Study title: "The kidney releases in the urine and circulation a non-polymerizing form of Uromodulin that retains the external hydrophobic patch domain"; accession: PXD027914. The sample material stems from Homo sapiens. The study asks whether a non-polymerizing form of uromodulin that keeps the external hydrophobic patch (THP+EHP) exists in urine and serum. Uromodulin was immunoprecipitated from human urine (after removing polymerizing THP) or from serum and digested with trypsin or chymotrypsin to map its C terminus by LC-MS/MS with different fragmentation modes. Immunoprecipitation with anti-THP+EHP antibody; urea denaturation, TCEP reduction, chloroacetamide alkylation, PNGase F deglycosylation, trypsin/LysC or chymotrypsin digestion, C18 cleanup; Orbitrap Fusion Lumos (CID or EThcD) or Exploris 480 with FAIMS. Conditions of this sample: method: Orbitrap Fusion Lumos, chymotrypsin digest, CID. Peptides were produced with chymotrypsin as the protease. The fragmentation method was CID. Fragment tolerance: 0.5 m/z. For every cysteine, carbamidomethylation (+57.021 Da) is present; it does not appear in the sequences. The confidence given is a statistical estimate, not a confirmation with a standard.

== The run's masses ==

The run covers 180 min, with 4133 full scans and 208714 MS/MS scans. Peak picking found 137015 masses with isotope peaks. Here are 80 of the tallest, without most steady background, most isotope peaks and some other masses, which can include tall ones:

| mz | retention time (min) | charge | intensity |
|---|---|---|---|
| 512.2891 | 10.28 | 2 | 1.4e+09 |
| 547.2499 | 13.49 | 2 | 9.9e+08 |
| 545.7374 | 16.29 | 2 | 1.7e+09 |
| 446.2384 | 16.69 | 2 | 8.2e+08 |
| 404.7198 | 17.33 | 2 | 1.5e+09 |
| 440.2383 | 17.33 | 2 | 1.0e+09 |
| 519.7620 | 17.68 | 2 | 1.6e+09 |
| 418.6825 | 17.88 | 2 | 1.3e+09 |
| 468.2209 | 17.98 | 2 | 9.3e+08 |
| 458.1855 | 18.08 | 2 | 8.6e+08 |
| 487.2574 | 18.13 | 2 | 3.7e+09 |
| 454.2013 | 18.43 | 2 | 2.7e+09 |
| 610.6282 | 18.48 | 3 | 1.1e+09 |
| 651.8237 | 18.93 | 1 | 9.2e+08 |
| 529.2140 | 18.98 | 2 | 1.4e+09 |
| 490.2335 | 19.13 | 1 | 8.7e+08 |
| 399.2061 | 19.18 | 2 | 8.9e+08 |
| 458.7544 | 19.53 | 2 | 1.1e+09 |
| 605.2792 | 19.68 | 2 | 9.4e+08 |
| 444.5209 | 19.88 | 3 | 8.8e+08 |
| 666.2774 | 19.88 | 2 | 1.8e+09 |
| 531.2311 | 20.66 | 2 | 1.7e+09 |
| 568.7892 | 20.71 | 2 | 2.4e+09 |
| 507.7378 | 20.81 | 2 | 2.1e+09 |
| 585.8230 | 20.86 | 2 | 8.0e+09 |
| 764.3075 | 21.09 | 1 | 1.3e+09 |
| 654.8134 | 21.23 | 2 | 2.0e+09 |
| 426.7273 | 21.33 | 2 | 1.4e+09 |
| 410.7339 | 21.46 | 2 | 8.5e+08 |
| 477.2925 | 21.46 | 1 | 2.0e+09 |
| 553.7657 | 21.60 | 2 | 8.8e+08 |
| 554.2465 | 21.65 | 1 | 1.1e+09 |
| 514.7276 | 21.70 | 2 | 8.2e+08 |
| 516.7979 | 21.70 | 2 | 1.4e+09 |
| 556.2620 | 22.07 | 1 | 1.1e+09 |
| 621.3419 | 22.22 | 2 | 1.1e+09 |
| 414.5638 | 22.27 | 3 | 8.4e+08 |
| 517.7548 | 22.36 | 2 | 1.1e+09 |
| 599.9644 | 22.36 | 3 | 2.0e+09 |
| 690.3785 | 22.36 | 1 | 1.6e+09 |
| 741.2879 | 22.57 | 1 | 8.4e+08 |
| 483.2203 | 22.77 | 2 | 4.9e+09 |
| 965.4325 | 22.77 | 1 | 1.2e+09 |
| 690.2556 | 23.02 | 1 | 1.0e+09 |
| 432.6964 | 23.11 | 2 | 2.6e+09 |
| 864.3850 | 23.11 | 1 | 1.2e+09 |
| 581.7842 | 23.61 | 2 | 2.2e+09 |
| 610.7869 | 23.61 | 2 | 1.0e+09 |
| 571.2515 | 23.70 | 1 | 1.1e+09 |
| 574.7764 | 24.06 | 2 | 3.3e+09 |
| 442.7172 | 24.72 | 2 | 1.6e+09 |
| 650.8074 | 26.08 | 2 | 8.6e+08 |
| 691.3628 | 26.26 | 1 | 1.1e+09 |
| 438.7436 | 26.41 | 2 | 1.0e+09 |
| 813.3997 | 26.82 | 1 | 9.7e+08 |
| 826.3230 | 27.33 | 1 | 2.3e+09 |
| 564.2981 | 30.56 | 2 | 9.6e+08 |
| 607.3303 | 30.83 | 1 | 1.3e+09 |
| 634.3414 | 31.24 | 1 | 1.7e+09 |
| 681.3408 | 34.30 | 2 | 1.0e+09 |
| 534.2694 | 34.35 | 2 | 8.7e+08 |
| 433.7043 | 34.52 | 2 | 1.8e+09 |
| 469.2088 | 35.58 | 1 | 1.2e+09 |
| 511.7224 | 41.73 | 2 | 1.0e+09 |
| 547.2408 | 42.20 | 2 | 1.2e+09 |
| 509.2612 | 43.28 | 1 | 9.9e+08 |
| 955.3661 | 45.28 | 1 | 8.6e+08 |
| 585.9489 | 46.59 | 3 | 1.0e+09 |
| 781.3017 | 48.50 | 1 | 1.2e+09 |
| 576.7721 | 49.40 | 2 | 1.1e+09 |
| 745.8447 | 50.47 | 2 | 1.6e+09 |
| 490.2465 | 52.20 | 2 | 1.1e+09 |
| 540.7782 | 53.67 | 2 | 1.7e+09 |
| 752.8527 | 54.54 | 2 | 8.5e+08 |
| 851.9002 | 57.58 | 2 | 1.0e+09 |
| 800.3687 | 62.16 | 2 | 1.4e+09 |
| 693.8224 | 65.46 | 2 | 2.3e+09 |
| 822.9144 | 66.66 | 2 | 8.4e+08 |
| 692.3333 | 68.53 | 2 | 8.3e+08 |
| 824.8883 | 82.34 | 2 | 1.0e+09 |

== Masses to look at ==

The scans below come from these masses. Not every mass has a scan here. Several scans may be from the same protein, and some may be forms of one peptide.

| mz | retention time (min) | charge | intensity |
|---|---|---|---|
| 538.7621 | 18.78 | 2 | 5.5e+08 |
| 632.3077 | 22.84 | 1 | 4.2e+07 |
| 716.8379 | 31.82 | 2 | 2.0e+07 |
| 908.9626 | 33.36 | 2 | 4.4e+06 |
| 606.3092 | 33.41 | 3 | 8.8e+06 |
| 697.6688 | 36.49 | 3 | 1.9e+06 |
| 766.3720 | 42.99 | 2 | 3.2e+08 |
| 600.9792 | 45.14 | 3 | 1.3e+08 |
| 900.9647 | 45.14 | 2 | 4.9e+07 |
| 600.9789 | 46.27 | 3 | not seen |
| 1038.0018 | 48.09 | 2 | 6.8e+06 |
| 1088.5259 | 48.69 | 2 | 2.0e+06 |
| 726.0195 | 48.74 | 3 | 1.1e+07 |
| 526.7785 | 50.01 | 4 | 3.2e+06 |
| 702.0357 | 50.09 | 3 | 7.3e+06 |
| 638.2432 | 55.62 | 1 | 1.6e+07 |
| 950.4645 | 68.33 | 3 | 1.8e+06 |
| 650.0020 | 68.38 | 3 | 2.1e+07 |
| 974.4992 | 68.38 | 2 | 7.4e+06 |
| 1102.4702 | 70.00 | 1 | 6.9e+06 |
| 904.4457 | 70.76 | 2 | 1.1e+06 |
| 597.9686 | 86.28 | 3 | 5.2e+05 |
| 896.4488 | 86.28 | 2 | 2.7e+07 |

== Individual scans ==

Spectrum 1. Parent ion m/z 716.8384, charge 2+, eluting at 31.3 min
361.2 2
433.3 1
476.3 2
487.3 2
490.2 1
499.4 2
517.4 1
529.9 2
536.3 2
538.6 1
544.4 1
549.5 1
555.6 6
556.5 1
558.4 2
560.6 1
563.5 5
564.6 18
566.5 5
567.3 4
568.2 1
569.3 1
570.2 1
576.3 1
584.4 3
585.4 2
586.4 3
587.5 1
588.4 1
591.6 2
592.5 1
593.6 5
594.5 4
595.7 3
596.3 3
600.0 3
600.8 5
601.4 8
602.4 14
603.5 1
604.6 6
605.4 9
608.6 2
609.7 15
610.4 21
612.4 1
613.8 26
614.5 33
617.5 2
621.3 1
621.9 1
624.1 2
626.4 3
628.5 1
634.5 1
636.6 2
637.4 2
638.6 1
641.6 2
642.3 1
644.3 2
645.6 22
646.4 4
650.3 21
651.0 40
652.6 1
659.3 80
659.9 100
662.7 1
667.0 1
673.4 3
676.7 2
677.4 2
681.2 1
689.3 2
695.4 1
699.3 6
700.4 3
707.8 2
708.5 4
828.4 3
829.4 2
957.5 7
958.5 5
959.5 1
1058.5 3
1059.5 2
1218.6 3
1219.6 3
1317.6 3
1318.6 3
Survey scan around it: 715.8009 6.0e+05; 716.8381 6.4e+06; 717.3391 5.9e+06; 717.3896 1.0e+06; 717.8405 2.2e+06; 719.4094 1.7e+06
Proposed peptide: VGQGGARMAETCVP (firm)
Labelled peaks: 659.3: b13^2 or y6-17 | 650.3: b13-18^2 | 609.7: b12^2 | 605.4: y5 | 957.5: b10 | 958.5: b10+i | 828.4: b9 | 1218.6: b12 | 626.4: b7 | 1317.6: b13 | 1318.6: b13+i | 1058.5: b11 | 707.8: precursor-18^2 | 829.4: b9+i

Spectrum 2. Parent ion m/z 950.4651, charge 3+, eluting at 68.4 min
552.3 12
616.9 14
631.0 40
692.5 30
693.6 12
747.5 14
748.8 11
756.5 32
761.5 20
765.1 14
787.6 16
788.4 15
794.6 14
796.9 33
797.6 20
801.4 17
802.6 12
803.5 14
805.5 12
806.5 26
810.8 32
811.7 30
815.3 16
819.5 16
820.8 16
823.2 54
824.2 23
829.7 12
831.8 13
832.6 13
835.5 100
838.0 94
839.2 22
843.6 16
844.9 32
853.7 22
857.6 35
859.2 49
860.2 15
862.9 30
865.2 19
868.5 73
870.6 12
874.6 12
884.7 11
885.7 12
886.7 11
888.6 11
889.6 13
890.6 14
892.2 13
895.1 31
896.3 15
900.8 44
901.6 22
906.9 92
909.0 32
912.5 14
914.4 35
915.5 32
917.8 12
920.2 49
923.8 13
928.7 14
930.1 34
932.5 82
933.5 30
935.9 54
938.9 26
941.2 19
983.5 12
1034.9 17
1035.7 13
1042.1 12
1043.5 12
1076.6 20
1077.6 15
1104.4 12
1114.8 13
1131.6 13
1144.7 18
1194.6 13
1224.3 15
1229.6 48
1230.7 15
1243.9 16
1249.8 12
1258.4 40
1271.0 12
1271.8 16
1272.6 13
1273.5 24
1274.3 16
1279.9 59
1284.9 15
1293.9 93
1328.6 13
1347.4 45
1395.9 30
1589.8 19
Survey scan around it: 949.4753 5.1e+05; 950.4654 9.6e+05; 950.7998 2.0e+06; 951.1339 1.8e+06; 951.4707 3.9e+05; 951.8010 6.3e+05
Proposed peptide: RFVGQGGARMAETCVPVLRCNTAAPM (firm)
Labelled peaks: 868.5: b24^3 | 920.2: y8 | 1229.6: y11 | 1347.4: y25^2 | 631.0: b12^2 | 909.0: b17^2 | 844.9: b23^3 | 810.8: b15^2 | 761.5: b14^2 | 1589.8: y14 | 1230.7: y11+i | 1224.3: y23^2 | 912.5: b9-17 | 1328.6: y12 | 1131.6: b11 or y21^2 | 1043.5: b19^2 or b10-17

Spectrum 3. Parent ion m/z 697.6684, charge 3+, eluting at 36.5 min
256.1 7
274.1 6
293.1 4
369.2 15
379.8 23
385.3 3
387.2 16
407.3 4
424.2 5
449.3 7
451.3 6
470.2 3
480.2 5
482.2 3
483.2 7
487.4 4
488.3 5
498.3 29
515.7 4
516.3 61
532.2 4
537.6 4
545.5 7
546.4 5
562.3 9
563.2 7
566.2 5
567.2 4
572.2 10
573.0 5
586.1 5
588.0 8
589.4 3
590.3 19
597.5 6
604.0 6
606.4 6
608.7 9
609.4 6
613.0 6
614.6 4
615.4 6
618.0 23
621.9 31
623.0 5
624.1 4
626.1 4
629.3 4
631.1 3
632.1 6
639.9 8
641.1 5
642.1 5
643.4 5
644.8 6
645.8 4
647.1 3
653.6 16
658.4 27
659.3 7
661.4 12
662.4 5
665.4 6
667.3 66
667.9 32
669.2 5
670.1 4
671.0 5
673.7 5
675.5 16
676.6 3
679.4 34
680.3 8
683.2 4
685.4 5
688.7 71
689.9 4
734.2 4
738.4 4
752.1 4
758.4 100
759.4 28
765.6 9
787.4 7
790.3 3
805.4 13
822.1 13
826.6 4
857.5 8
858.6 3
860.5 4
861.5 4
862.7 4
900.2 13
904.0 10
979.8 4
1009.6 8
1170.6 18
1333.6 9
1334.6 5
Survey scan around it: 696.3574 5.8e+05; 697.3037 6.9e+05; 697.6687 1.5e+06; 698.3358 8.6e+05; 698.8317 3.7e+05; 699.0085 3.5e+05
Proposed peptide: VGQGGARM[+15.9949]AETCVPVLRCN (firm)
Labelled peaks: 758.4: y6 | 667.3: b13^2 | 759.4: y6+i | 658.4: b13-18^2 | 618.0: b12^2 | 379.8: y6^2 | 387.2: b8^2 | 900.2: b17^2 | 822.1: b16^2 | 661.4: y5 | 904.0: y16^2 | 562.3: y4 | 1333.6: b13 | 765.6: b15^2 | 857.5: y7 | 449.3: y3 | 1334.6: b13+i | 662.4: y5+i | 293.1: y2 | 487.4: b10^2 | 858.6: y7+i | 470.2: b6

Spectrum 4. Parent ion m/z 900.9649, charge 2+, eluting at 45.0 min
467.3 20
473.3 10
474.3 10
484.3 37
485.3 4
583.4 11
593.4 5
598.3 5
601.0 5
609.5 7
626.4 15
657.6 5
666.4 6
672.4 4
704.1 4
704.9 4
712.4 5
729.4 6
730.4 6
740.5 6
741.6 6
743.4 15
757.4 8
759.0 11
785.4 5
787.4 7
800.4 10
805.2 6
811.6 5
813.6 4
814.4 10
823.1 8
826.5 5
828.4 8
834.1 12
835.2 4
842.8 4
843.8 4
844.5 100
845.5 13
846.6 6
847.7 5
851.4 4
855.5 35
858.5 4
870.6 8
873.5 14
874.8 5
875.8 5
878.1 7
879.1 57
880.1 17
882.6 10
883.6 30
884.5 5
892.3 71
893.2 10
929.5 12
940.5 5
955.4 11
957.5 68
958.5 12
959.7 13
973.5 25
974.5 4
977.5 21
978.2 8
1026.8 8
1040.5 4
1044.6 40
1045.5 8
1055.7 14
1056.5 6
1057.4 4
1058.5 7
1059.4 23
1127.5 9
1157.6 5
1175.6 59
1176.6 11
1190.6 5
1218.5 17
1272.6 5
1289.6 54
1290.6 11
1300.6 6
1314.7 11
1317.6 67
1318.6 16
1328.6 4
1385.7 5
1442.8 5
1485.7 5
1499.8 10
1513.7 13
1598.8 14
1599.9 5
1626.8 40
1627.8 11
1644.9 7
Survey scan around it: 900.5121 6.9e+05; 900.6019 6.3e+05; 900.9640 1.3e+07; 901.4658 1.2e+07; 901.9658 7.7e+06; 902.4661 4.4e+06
Compared with scan 1, the neutral mass is about 368.25 Da heavier. The peaks in common include scan 1's b7, b9, b10, b11, b12 and b13. Shifted by that mass: that scan's y5 to 973.5 (y8 here).
Proposed peptide: VGQGGARMAETCVPVLR (firm)
Labelled peaks: 844.5: y7 | 892.3: precursor-18^2 | 957.5: b10 | 1317.6: b13 | 1175.6: y10 | 1626.8: b16 | 1044.6: y9 | 484.3: y4 | 973.5: y8 | 467.3: y4-17 | 1218.5: b12 | 1318.6: b13+i | 626.4: b7 | 743.4: y6 | 1598.8: a16 | 845.5: y7+i | 1513.7: b15 | 929.5: a10 | 958.5: b10+i | 1314.7: y11-17 | 1176.6: y10+i | 583.4: y5 | 759.0: y14^2 | 955.4: y8-18 | 1499.8: y14-17 | 800.4: a9 | 828.4: b9 | 1045.5: y9+i | 823.1: y15^2 | 757.4: b8 | 1644.9: y15 | 1058.5: b11 | 740.5: b8-17 | 729.4: a8 | 666.4: y11^2 | 1300.6: b13-17 | 826.5: y7-18 | 598.3: a7 | 940.5: b10-17 | 1385.7: y12-17 | 1485.7: a15 | 1190.6: a12 | 1442.8: y13-17 | 1157.6: y10-18 | 974.5: y8+i | 485.3: y4+i | 1040.5: b11-18 | 851.4: y16^2

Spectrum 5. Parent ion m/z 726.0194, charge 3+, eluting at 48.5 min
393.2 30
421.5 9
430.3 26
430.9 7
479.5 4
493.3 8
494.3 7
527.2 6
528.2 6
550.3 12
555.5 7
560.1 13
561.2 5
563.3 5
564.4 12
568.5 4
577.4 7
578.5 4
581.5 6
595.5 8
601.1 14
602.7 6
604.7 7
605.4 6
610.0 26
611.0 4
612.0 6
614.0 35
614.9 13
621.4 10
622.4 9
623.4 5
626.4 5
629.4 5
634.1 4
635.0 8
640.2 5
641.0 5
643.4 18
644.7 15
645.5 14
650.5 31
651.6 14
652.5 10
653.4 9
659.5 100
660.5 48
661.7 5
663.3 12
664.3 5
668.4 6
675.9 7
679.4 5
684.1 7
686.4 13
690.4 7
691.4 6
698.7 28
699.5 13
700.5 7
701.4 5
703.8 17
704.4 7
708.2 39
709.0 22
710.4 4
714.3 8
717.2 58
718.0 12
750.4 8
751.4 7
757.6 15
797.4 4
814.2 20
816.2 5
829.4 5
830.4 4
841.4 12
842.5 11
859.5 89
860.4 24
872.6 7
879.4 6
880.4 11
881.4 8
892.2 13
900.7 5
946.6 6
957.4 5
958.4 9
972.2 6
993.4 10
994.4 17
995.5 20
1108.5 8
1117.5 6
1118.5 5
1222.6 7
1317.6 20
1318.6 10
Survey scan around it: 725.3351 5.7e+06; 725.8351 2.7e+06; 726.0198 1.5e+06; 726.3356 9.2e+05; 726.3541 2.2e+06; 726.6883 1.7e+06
Compared with scan 4, this peptide measures about 375.12 Da heavier. The peaks in common include that scan's b7, b10 and b13. Shifted by that mass, divided by the ion's charge: scan 4's y4 to 859.5 (y7 here), y5 to 958.4 (y8 here), y14^2 to 946.6 (y17^2 here).
Proposed peptide: VGQGGARMAETCVPVLRCNT (firm)
Labelled peaks: 659.5: b13^2 | 859.5: y7 | 708.2: b14^2 | 650.5: b13-18^2 | 610.0: b12^2 | 430.3: y7^2 | 860.4: y7+i | 814.2: b16^2 | 1317.6: b13 | 757.6: b15^2 or b8 | 892.2: b17^2 | 560.1: y9^2 | 663.3: y5 | 841.4: y7-18 | 550.3: y4 | 1318.6: b13+i | 958.4: y8 | 972.2: b18^2 | 946.6: y17^2 | 957.4: b10 | 626.4: b7 | 664.3: y5+i | 710.4: y12^2

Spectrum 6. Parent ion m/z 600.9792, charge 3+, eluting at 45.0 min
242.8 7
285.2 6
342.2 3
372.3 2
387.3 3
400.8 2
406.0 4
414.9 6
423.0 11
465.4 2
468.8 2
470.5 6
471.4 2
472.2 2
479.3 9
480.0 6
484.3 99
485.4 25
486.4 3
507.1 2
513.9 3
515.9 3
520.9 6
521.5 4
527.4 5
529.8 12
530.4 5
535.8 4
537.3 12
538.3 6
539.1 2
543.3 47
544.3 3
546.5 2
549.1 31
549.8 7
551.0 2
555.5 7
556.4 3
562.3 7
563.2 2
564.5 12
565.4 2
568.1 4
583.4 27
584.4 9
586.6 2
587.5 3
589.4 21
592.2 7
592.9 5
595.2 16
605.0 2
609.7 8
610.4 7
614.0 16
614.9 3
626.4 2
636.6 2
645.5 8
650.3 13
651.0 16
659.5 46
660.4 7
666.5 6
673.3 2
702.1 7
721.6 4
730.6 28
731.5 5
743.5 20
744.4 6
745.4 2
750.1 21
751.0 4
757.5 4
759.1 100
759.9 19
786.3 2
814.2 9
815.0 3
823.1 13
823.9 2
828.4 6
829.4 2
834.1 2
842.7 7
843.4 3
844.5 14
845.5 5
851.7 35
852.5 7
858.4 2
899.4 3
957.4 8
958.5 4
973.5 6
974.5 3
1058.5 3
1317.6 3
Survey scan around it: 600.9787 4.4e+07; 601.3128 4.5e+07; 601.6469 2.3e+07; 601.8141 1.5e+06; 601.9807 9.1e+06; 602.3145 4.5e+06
Same neutral mass as scan 4, at another charge and at about the same time. Shared peaks include that scan's y5, y6, y7, y8, y11^2, y14^2, y15^2 and y16^2.
Proposed peptide: VGQGGARMAETCVPVLR (firm)
Labelled peaks: 759.1: y14^2 | 484.3: y4 | 659.5: b13^2 | 851.7: y16^2 | 549.1: y15^3 | 730.6: y13^2 | 583.4: y5 | 485.4: y4+i | 750.1: y14-18^2 | 743.5: y6 | 595.2: precursor-18^3 | 844.5: y7 | 650.3: b13-18^2 | 823.1: y15^2 | 529.8: b11^2 | 423.0: y7^2 | 479.3: b10^2 | 814.2: b16^2 or y15-18^2 | 584.4: y5+i | 957.4: b10 | 702.1: y12^2 | 285.2: b3 | 414.9: b9^2 | 973.5: y8 | 666.5: y11^2 | 744.4: y6+i | 828.4: b9 | 845.5: y7+i | 958.5: b10+i | 342.2: b4 | 974.5: y8+i | 387.3: y3 | 1317.6: b13 | 1058.5: b11 | 829.4: b9+i | 626.4: b7

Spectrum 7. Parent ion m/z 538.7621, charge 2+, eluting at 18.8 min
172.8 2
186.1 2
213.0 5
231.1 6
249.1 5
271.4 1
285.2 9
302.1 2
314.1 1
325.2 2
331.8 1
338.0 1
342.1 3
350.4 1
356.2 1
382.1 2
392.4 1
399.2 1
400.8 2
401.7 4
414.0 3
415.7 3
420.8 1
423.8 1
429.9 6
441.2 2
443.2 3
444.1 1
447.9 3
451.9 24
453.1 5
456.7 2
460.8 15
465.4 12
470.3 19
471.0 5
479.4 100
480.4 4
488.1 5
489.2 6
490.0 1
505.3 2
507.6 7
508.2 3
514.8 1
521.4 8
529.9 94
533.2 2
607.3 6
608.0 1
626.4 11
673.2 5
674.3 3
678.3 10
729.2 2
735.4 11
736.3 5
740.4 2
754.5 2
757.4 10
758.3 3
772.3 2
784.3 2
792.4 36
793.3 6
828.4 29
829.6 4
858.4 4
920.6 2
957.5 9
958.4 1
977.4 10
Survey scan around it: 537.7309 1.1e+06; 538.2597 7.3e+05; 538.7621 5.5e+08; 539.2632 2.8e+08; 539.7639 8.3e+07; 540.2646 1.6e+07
Against scan 1, this peptide measures about 356.15 Da lighter. Recurring here: scan 1's b7, b9 and b10. Shifted by that mass: that scan's y5 to 249.1 (y2 here).
Proposed peptide: VGQGGARMAET (firm)
Labelled peaks: 479.4: b10^2 | 529.9: precursor-18^2 | 792.4: y8 | 828.4: b9 | 451.9: y9-18^2 | 470.3: b6 | 460.8: y9^2 | 626.4: b7 | 735.4: y7 | 678.3: y6 | 757.4: b8 | 977.4: y10 | 957.5: b10 | 285.2: b3 | 231.1: y2-18 | 793.3: y8+i | 607.3: y5 | 489.2: y10^2 | 249.1: y2 | 736.3: y7+i | 829.6: b9+i | 342.1: b4 | 758.3: b8+i | 399.2: b5 | 958.4: b10+i

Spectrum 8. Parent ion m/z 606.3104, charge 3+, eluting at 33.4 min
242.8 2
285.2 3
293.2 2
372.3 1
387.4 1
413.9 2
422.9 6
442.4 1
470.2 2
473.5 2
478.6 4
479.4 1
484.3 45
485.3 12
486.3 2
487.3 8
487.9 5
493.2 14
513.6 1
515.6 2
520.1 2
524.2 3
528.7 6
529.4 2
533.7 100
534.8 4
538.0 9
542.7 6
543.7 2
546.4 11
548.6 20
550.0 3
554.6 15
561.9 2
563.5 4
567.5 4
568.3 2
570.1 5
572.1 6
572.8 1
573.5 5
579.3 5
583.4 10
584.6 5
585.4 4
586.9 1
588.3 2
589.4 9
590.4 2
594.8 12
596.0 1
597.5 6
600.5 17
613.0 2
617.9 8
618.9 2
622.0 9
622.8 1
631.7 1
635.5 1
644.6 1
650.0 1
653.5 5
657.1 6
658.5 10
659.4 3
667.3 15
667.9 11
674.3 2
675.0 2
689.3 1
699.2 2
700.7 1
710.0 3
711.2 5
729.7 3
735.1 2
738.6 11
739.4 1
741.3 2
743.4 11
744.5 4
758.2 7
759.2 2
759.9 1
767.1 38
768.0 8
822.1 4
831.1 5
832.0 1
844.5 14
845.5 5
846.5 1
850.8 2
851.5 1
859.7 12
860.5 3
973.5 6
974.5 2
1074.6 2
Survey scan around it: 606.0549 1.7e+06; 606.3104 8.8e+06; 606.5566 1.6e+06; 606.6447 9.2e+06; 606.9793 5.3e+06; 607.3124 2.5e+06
Against scan 6, this peptide measures about 15.99 Da heavier. Recurring here: scan 6's b3, y4, y5, y6 and y7. Moved by the same mass, divided by the ion's charge: scan 6's b11^2 to 538.0, b13^2 to 667.3, y12^2 to 710.0, y13^2 to 738.6, y14^2 to 767.1.
Proposed peptide: VGQGGARM[+15.9949]AETCVPVLR (firm)
Labelled peaks: 484.3: y4 | 767.1: y14^2 | 600.5: precursor-18^3 | 554.6: y15^3 | 667.3: b13^2 | 844.5: y7 | 859.7: y16^2 | 485.3: y4+i | 738.6: y13^2 | 743.4: y6 | 658.5: b13-18^2 | 583.4: y5 | 538.0: b11^2 | 487.3: y8^2 or b10^2 | 617.9: b12^2 | 845.5: y7+i | 584.6: y5+i | 831.1: y15^2 | 744.5: y6+i | 285.2: b3 | 710.0: y12^2 | 470.2: b6

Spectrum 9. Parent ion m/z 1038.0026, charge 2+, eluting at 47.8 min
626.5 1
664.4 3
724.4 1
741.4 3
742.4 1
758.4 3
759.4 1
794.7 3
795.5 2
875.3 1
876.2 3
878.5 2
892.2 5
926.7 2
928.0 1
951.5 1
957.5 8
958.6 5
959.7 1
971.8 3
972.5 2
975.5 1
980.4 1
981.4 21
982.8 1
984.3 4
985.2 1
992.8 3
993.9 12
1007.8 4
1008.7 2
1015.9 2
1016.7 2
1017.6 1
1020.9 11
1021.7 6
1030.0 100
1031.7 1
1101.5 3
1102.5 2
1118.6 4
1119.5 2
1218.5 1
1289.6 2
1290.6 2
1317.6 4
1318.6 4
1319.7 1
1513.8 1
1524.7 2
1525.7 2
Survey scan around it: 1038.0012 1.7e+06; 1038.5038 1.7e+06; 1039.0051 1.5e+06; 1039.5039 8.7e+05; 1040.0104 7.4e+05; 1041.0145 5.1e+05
Compared with scan 5, this peptide measures about 101.05 Da lighter. Shared peaks include scan 5's b10 and b13. Moved by the same mass: scan 5's y7 to 758.4 (y6 here).
Proposed peptide: VGQGGARMAETCVPVLRCN (good)
Labelled peaks: 957.5: b10 | 958.6: b10+i | 1317.6: b13 | 1118.6: y9 | 741.4: y6-17 | 1101.5: y9-17 | 758.4: y6 | 1289.6: a13 | 1119.5: y9+i | 1102.5: y9-17+i | 1513.8: b15 | 742.4: y6-17+i | 1218.5: b12 | 759.4: y6+i

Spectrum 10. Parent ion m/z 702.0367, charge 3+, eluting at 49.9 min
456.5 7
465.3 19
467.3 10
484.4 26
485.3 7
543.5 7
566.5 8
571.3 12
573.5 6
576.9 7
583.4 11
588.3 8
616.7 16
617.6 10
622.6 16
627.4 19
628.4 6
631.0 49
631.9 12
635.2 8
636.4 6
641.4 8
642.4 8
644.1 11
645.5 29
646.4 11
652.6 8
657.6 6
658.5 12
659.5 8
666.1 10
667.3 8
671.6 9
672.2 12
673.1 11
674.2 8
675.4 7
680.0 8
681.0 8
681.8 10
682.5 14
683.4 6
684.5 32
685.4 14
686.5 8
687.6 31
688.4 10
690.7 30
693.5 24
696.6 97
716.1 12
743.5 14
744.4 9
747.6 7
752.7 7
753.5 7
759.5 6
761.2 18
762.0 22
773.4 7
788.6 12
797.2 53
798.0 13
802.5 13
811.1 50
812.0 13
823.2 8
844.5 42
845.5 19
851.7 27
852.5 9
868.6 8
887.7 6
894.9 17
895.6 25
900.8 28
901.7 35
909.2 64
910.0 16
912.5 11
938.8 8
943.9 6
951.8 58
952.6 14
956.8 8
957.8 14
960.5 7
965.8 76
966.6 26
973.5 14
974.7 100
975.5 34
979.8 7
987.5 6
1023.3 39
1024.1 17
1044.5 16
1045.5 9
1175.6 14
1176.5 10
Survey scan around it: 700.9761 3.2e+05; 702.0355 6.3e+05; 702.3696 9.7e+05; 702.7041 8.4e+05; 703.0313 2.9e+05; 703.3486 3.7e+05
Compared with scan 6, this peptide measures about 303.17 Da heavier. The peaks in common include that scan's y4, y5, y6, y7, y8, y15^2 and y16^2. Shifted by that mass, divided by the ion's charge: scan 6's b10^2 to 631.0 (b12^2 here), b13^2 to 811.1 (b15^2 here).
Proposed peptide: RFVGQGGARMAETCVPVLR (firm)
Labelled peaks: 974.7: y18^2 | 965.8: b18^2 | 909.2: b17^2 | 811.1: b15^2 | 631.0: b12^2 | 844.5: y7 | 684.5: b7-18 | 851.7: y16^2 | 484.4: y4 | 465.3: b9^2 | 845.5: y7+i | 627.4: b6-18 | 1044.5: y9 | 973.5: y8 | 1175.6: y10 | 743.5: y6 | 685.4: b7-18+i | 583.4: y5 | 1176.5: y10+i | 744.4: y6+i | 1045.5: y9+i | 588.3: b5 or y10^2 | 823.2: y15^2 | 485.3: y4+i | 773.4: b8

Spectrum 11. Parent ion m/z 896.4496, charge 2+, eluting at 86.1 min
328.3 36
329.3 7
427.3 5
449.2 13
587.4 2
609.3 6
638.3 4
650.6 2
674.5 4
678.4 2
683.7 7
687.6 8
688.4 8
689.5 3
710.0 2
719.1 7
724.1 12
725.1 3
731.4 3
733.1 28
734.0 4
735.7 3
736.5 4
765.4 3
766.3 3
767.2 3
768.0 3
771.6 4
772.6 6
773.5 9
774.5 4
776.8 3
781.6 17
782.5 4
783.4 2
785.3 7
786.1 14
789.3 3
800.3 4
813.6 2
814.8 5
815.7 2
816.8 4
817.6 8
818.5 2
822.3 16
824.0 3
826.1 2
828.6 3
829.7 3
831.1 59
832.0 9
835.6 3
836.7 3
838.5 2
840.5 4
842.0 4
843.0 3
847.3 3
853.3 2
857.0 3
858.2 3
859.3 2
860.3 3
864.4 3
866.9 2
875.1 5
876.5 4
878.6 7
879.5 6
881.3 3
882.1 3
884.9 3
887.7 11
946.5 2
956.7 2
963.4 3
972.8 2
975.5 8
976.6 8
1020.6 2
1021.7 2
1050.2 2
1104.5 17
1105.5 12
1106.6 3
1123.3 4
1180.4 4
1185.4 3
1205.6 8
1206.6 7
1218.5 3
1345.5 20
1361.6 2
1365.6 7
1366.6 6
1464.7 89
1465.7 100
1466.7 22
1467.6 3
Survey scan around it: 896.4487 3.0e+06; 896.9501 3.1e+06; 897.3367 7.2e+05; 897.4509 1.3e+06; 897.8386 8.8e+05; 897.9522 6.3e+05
Proposed peptide: FVGQGGARMAETCVPVL (firm)
Labelled peaks: 1465.7: b14+i | 1464.7: b14 | 831.1: b16^2 | 328.3: y3 | 733.1: b14^2 | 781.6: b15^2 | 1104.5: b11 | 1105.5: b11+i | 887.7: precursor-18^2 | 773.5: y15^2 or b8 | 1205.6: b12 | 688.4: y6 | 817.6: y7 | 975.5: b10 | 1365.6: b13 | 1206.6: b12+i | 1366.6: b13+i | 427.3: y4 | 876.5: a9 | 689.5: y6+i | 587.4: y5 | 818.5: y7+i

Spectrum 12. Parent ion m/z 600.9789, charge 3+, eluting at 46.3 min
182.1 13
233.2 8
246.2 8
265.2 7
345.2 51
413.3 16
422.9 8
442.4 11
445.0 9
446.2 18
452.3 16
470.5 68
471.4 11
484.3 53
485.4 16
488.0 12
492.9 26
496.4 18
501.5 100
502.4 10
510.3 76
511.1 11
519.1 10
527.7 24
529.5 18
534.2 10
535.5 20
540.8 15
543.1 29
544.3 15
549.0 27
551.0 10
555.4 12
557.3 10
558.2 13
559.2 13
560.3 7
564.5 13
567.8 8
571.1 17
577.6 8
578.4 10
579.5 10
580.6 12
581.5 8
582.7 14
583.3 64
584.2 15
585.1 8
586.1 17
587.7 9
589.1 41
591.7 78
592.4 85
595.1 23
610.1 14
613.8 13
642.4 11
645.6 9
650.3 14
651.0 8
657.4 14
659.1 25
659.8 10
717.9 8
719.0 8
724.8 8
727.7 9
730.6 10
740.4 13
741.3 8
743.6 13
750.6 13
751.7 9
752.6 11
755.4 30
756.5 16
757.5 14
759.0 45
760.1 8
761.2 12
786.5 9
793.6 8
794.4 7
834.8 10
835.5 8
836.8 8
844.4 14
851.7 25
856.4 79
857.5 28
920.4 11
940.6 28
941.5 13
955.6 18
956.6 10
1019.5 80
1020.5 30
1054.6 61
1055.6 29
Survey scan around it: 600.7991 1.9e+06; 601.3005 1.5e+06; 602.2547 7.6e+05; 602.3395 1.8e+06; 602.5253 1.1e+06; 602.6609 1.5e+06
The same neutral mass as scan 4, in a different charge state. Shared peaks include scan 4's y4, y5, y6, y7, y14^2 and y16^2.
Proposed peptide: VGQGGARMAETCVPVLR (firm)
Labelled peaks: 470.5: b6 or b10-18^2 | 583.3: y5 | 484.3: y4 | 759.0: y14^2 | 851.7: y16^2 | 485.4: y4+i | 584.2: y5+i | 844.4: y7 | 743.6: y6 | 730.6: y13^2 | 422.9: y7^2

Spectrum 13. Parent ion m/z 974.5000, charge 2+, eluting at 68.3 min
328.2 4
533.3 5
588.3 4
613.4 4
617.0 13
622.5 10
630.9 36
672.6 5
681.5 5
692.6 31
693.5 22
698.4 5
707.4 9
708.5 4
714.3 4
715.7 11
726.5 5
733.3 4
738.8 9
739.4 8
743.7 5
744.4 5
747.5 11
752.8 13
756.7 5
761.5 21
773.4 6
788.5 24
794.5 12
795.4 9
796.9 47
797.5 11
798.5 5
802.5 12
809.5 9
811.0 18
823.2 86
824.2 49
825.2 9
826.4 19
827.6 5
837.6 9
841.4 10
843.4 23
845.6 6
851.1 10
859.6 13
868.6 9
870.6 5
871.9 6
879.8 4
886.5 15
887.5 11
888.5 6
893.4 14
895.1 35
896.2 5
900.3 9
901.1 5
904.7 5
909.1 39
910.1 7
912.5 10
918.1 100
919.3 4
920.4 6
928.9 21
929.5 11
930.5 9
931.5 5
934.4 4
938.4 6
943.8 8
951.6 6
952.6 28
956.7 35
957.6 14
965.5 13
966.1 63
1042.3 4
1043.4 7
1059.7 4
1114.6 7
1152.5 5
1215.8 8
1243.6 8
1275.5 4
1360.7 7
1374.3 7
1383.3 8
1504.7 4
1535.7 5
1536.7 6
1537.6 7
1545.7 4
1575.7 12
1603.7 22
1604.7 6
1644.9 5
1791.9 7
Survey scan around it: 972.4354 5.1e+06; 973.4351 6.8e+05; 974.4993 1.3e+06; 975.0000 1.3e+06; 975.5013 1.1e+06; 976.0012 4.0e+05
Compared with scan 11, the neutral mass is about 156.10 Da heavier. Shared peaks include that scan's y3. Shifted by that mass, divided by the ion's charge: that scan's b14^2 to 811.0 (b15^2 here), b15^2 to 859.6 (b16^2 here), b16^2 to 909.1 (b17^2 here).
Proposed peptide: RFVGQGGARMAETCVPVL (firm)
Labelled peaks: 823.2: y16^2 | 909.1: b17^2 | 630.9: b12^2 | 1603.7: b15-17 | 761.5: b14^2 | 811.0: b15^2 | 859.6: b16^2 | 965.5: precursor-18^2 | 929.5: b9 | 912.5: b9-17 | 1243.6: b12-17 | 1043.4: b10-17 | 1791.9: y17 | 1360.7: y13 | 1114.6: b11-17 | 773.4: b8 | 1604.7: b15-17+i | 870.6: y8-18 | 1644.9: y16 | 1504.7: b14-17 | 328.2: y3 | 588.3: b5 | 1545.7: y15

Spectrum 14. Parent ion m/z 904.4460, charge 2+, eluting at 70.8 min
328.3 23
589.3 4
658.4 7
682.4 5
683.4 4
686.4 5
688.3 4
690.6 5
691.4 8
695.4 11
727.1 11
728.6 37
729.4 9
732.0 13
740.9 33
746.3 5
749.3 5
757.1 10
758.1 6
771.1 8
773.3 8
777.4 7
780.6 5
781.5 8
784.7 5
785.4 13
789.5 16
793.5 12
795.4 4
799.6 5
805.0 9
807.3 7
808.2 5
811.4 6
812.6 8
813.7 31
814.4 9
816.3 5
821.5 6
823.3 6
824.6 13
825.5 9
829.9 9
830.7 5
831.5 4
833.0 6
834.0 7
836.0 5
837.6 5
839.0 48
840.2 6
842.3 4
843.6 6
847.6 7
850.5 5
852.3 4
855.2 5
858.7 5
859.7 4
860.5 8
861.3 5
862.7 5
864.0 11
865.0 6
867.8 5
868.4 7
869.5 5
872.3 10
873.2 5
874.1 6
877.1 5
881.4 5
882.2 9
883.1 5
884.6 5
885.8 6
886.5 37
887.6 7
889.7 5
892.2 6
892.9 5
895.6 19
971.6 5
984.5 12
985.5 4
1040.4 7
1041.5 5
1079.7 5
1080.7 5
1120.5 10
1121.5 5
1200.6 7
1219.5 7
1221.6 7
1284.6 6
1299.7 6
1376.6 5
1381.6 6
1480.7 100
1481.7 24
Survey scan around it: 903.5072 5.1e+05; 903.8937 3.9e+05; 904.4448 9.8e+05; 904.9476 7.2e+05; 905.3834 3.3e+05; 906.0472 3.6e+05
Compared with scan 11, this peptide measures about 15.99 Da heavier. The peaks in common include that scan's y3 and y6. Shifted by that mass, divided by the ion's charge: scan 11's b11 to 1120.5, b12 to 1221.6, b13 to 1381.6, b14 to 1480.7, b14^2 to 740.9.
Proposed peptide: FVGQGGARM[+15.9949]AETCVPVL (firm)
Labelled peaks: 1480.7: b14 | 839.0: b16^2 | 740.9: b14^2 | 1481.7: b14+i | 328.3: y3 | 895.6: precursor-18^2 | 789.5: b15^2 | 1120.5: b11 | 773.3: b8 | 781.5: y15^2 | 1221.6: b12 | 1381.6: b13 | 1121.5: b11+i | 1376.6: y13 | 688.3: y6 | 589.3: a7

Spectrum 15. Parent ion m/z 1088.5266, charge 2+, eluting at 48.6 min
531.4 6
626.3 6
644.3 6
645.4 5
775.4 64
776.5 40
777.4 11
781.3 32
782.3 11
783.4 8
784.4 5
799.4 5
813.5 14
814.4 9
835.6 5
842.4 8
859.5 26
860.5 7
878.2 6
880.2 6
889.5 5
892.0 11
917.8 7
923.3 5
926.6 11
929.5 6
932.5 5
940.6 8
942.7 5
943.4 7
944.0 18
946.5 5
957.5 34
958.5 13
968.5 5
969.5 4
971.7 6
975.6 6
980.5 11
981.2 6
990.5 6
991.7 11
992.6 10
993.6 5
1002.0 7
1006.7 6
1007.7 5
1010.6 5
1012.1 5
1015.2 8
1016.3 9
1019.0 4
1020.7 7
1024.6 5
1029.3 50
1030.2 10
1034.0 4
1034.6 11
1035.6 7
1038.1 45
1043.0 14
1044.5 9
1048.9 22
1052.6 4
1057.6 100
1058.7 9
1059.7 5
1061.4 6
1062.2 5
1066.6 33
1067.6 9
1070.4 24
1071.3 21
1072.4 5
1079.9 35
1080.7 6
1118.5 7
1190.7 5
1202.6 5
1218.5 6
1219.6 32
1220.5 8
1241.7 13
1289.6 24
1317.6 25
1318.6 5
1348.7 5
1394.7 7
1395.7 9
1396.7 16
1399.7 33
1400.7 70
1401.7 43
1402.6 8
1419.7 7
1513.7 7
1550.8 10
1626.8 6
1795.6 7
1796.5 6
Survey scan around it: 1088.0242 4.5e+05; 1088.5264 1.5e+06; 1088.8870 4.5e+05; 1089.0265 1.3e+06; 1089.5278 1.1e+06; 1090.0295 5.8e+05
The same neutral mass as scan 5, in a different charge state and at about the same time. Shared peaks include scan 5's b7, b10, b13, b17^2, y7, y8 and y17^2.
Proposed peptide: VGQGGARMAETCVPVLRCNT (firm)
Labelled peaks: 1029.3: b19^2 | 1079.9: precursor-18^2 | 957.5: b10 | 1219.6: y10 | 859.5: y7 | 1317.6: b13 | 1289.6: a13 | 1396.7: b14-18 | 958.5: y8 | 892.0: b17^2 | 1550.8: y13 | 1220.5: y10+i | 842.4: y7-17 | 1513.7: b15 | 1118.5: y9 | 860.5: y7+i | 1419.7: y12 | 626.3: b7 | 1218.5: b12 | 929.5: a10 | 1626.8: b16 | 946.5: y17^2 | 1318.6: b13+i | 889.5: y15^2 | 1010.6: y18^2 | 1202.6: y10-17 | 1348.7: y11

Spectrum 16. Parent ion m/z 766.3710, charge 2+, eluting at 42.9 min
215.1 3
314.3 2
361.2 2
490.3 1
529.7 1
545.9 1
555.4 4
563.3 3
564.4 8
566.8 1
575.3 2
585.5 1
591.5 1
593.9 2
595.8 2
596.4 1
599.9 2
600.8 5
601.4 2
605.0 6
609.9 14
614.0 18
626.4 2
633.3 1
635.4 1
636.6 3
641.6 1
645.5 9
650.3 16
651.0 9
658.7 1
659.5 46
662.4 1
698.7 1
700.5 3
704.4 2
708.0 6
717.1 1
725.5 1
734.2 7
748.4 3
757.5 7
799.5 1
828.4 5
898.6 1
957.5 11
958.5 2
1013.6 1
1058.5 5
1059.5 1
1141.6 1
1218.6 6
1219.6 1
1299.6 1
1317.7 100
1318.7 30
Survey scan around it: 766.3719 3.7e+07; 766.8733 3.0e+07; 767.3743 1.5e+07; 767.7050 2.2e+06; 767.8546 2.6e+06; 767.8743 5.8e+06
Against scan 1, this peptide measures about 99.07 Da heavier. The peaks in common include that scan's b9, b10, b11, b12, b12^2 and b13. Shifted by that mass: scan 1's y5 to 704.4 (y6 here).
Proposed peptide: VGQGGARMAETCVPV (firm)
Labelled peaks: 1317.7: b13 | 659.5: b13^2 | 1318.7: b13+i | 650.3: b13-18^2 | 609.9: b12^2 | 957.5: b10 | 1218.6: b12 | 828.4: b9 | 1058.5: b11 | 215.1: y2 | 575.3: y5 | 958.5: b10+i | 595.8: y11^2 | 704.4: y6 | 1219.6: b12+i | 1059.5: b11+i

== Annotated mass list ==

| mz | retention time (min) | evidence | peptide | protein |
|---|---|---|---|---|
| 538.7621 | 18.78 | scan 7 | VGQGGARMAET | UMOD |
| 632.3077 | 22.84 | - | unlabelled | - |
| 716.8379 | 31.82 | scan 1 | VGQGGARMAETCVP | UMOD |
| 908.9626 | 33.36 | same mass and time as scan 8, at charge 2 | VGQGGARM[+15.9949]AETCVPVLR | UMOD |
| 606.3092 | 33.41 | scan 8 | VGQGGARM[+15.9949]AETCVPVLR | UMOD |
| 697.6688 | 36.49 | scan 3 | VGQGGARM[+15.9949]AETCVPVLRCN | UMOD |
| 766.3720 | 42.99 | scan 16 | VGQGGARMAETCVPV | UMOD |
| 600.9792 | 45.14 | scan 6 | VGQGGARMAETCVPVLR | UMOD |
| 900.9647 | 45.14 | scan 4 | VGQGGARMAETCVPVLR | UMOD |
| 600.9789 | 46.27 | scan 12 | VGQGGARMAETCVPVLR | UMOD |
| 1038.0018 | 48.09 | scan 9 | VGQGGARMAETCVPVLRCN | UMOD |
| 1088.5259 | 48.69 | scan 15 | VGQGGARMAETCVPVLRCNT | UMOD |
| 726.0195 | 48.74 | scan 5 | VGQGGARMAETCVPVLRCNT | UMOD |
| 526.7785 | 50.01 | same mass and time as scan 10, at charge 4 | RFVGQGGARMAETCVPVLR | UMOD |
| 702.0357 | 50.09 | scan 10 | RFVGQGGARMAETCVPVLR | UMOD |
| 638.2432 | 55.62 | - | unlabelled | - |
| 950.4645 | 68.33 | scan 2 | RFVGQGGARMAETCVPVLRCNTAAPM | UMOD |
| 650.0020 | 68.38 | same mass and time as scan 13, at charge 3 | RFVGQGGARMAETCVPVL | UMOD |
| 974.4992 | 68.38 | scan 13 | RFVGQGGARMAETCVPVL | UMOD |
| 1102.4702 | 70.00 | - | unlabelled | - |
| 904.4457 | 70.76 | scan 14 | FVGQGGARM[+15.9949]AETCVPVL | UMOD |
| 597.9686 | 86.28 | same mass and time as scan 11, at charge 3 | FVGQGGARMAETCVPVL | UMOD |
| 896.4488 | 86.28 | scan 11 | FVGQGGARMAETCVPVL | UMOD |

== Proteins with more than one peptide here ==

- Scans 1, 2, 3, 4, 5, 6, 7, 8, 9, 10, 11, 12, 13, 14, 15 and 16: 10 peptides of Uromodulin (UMOD, P07911). These scans cover residues 204-229 of its 640 residues.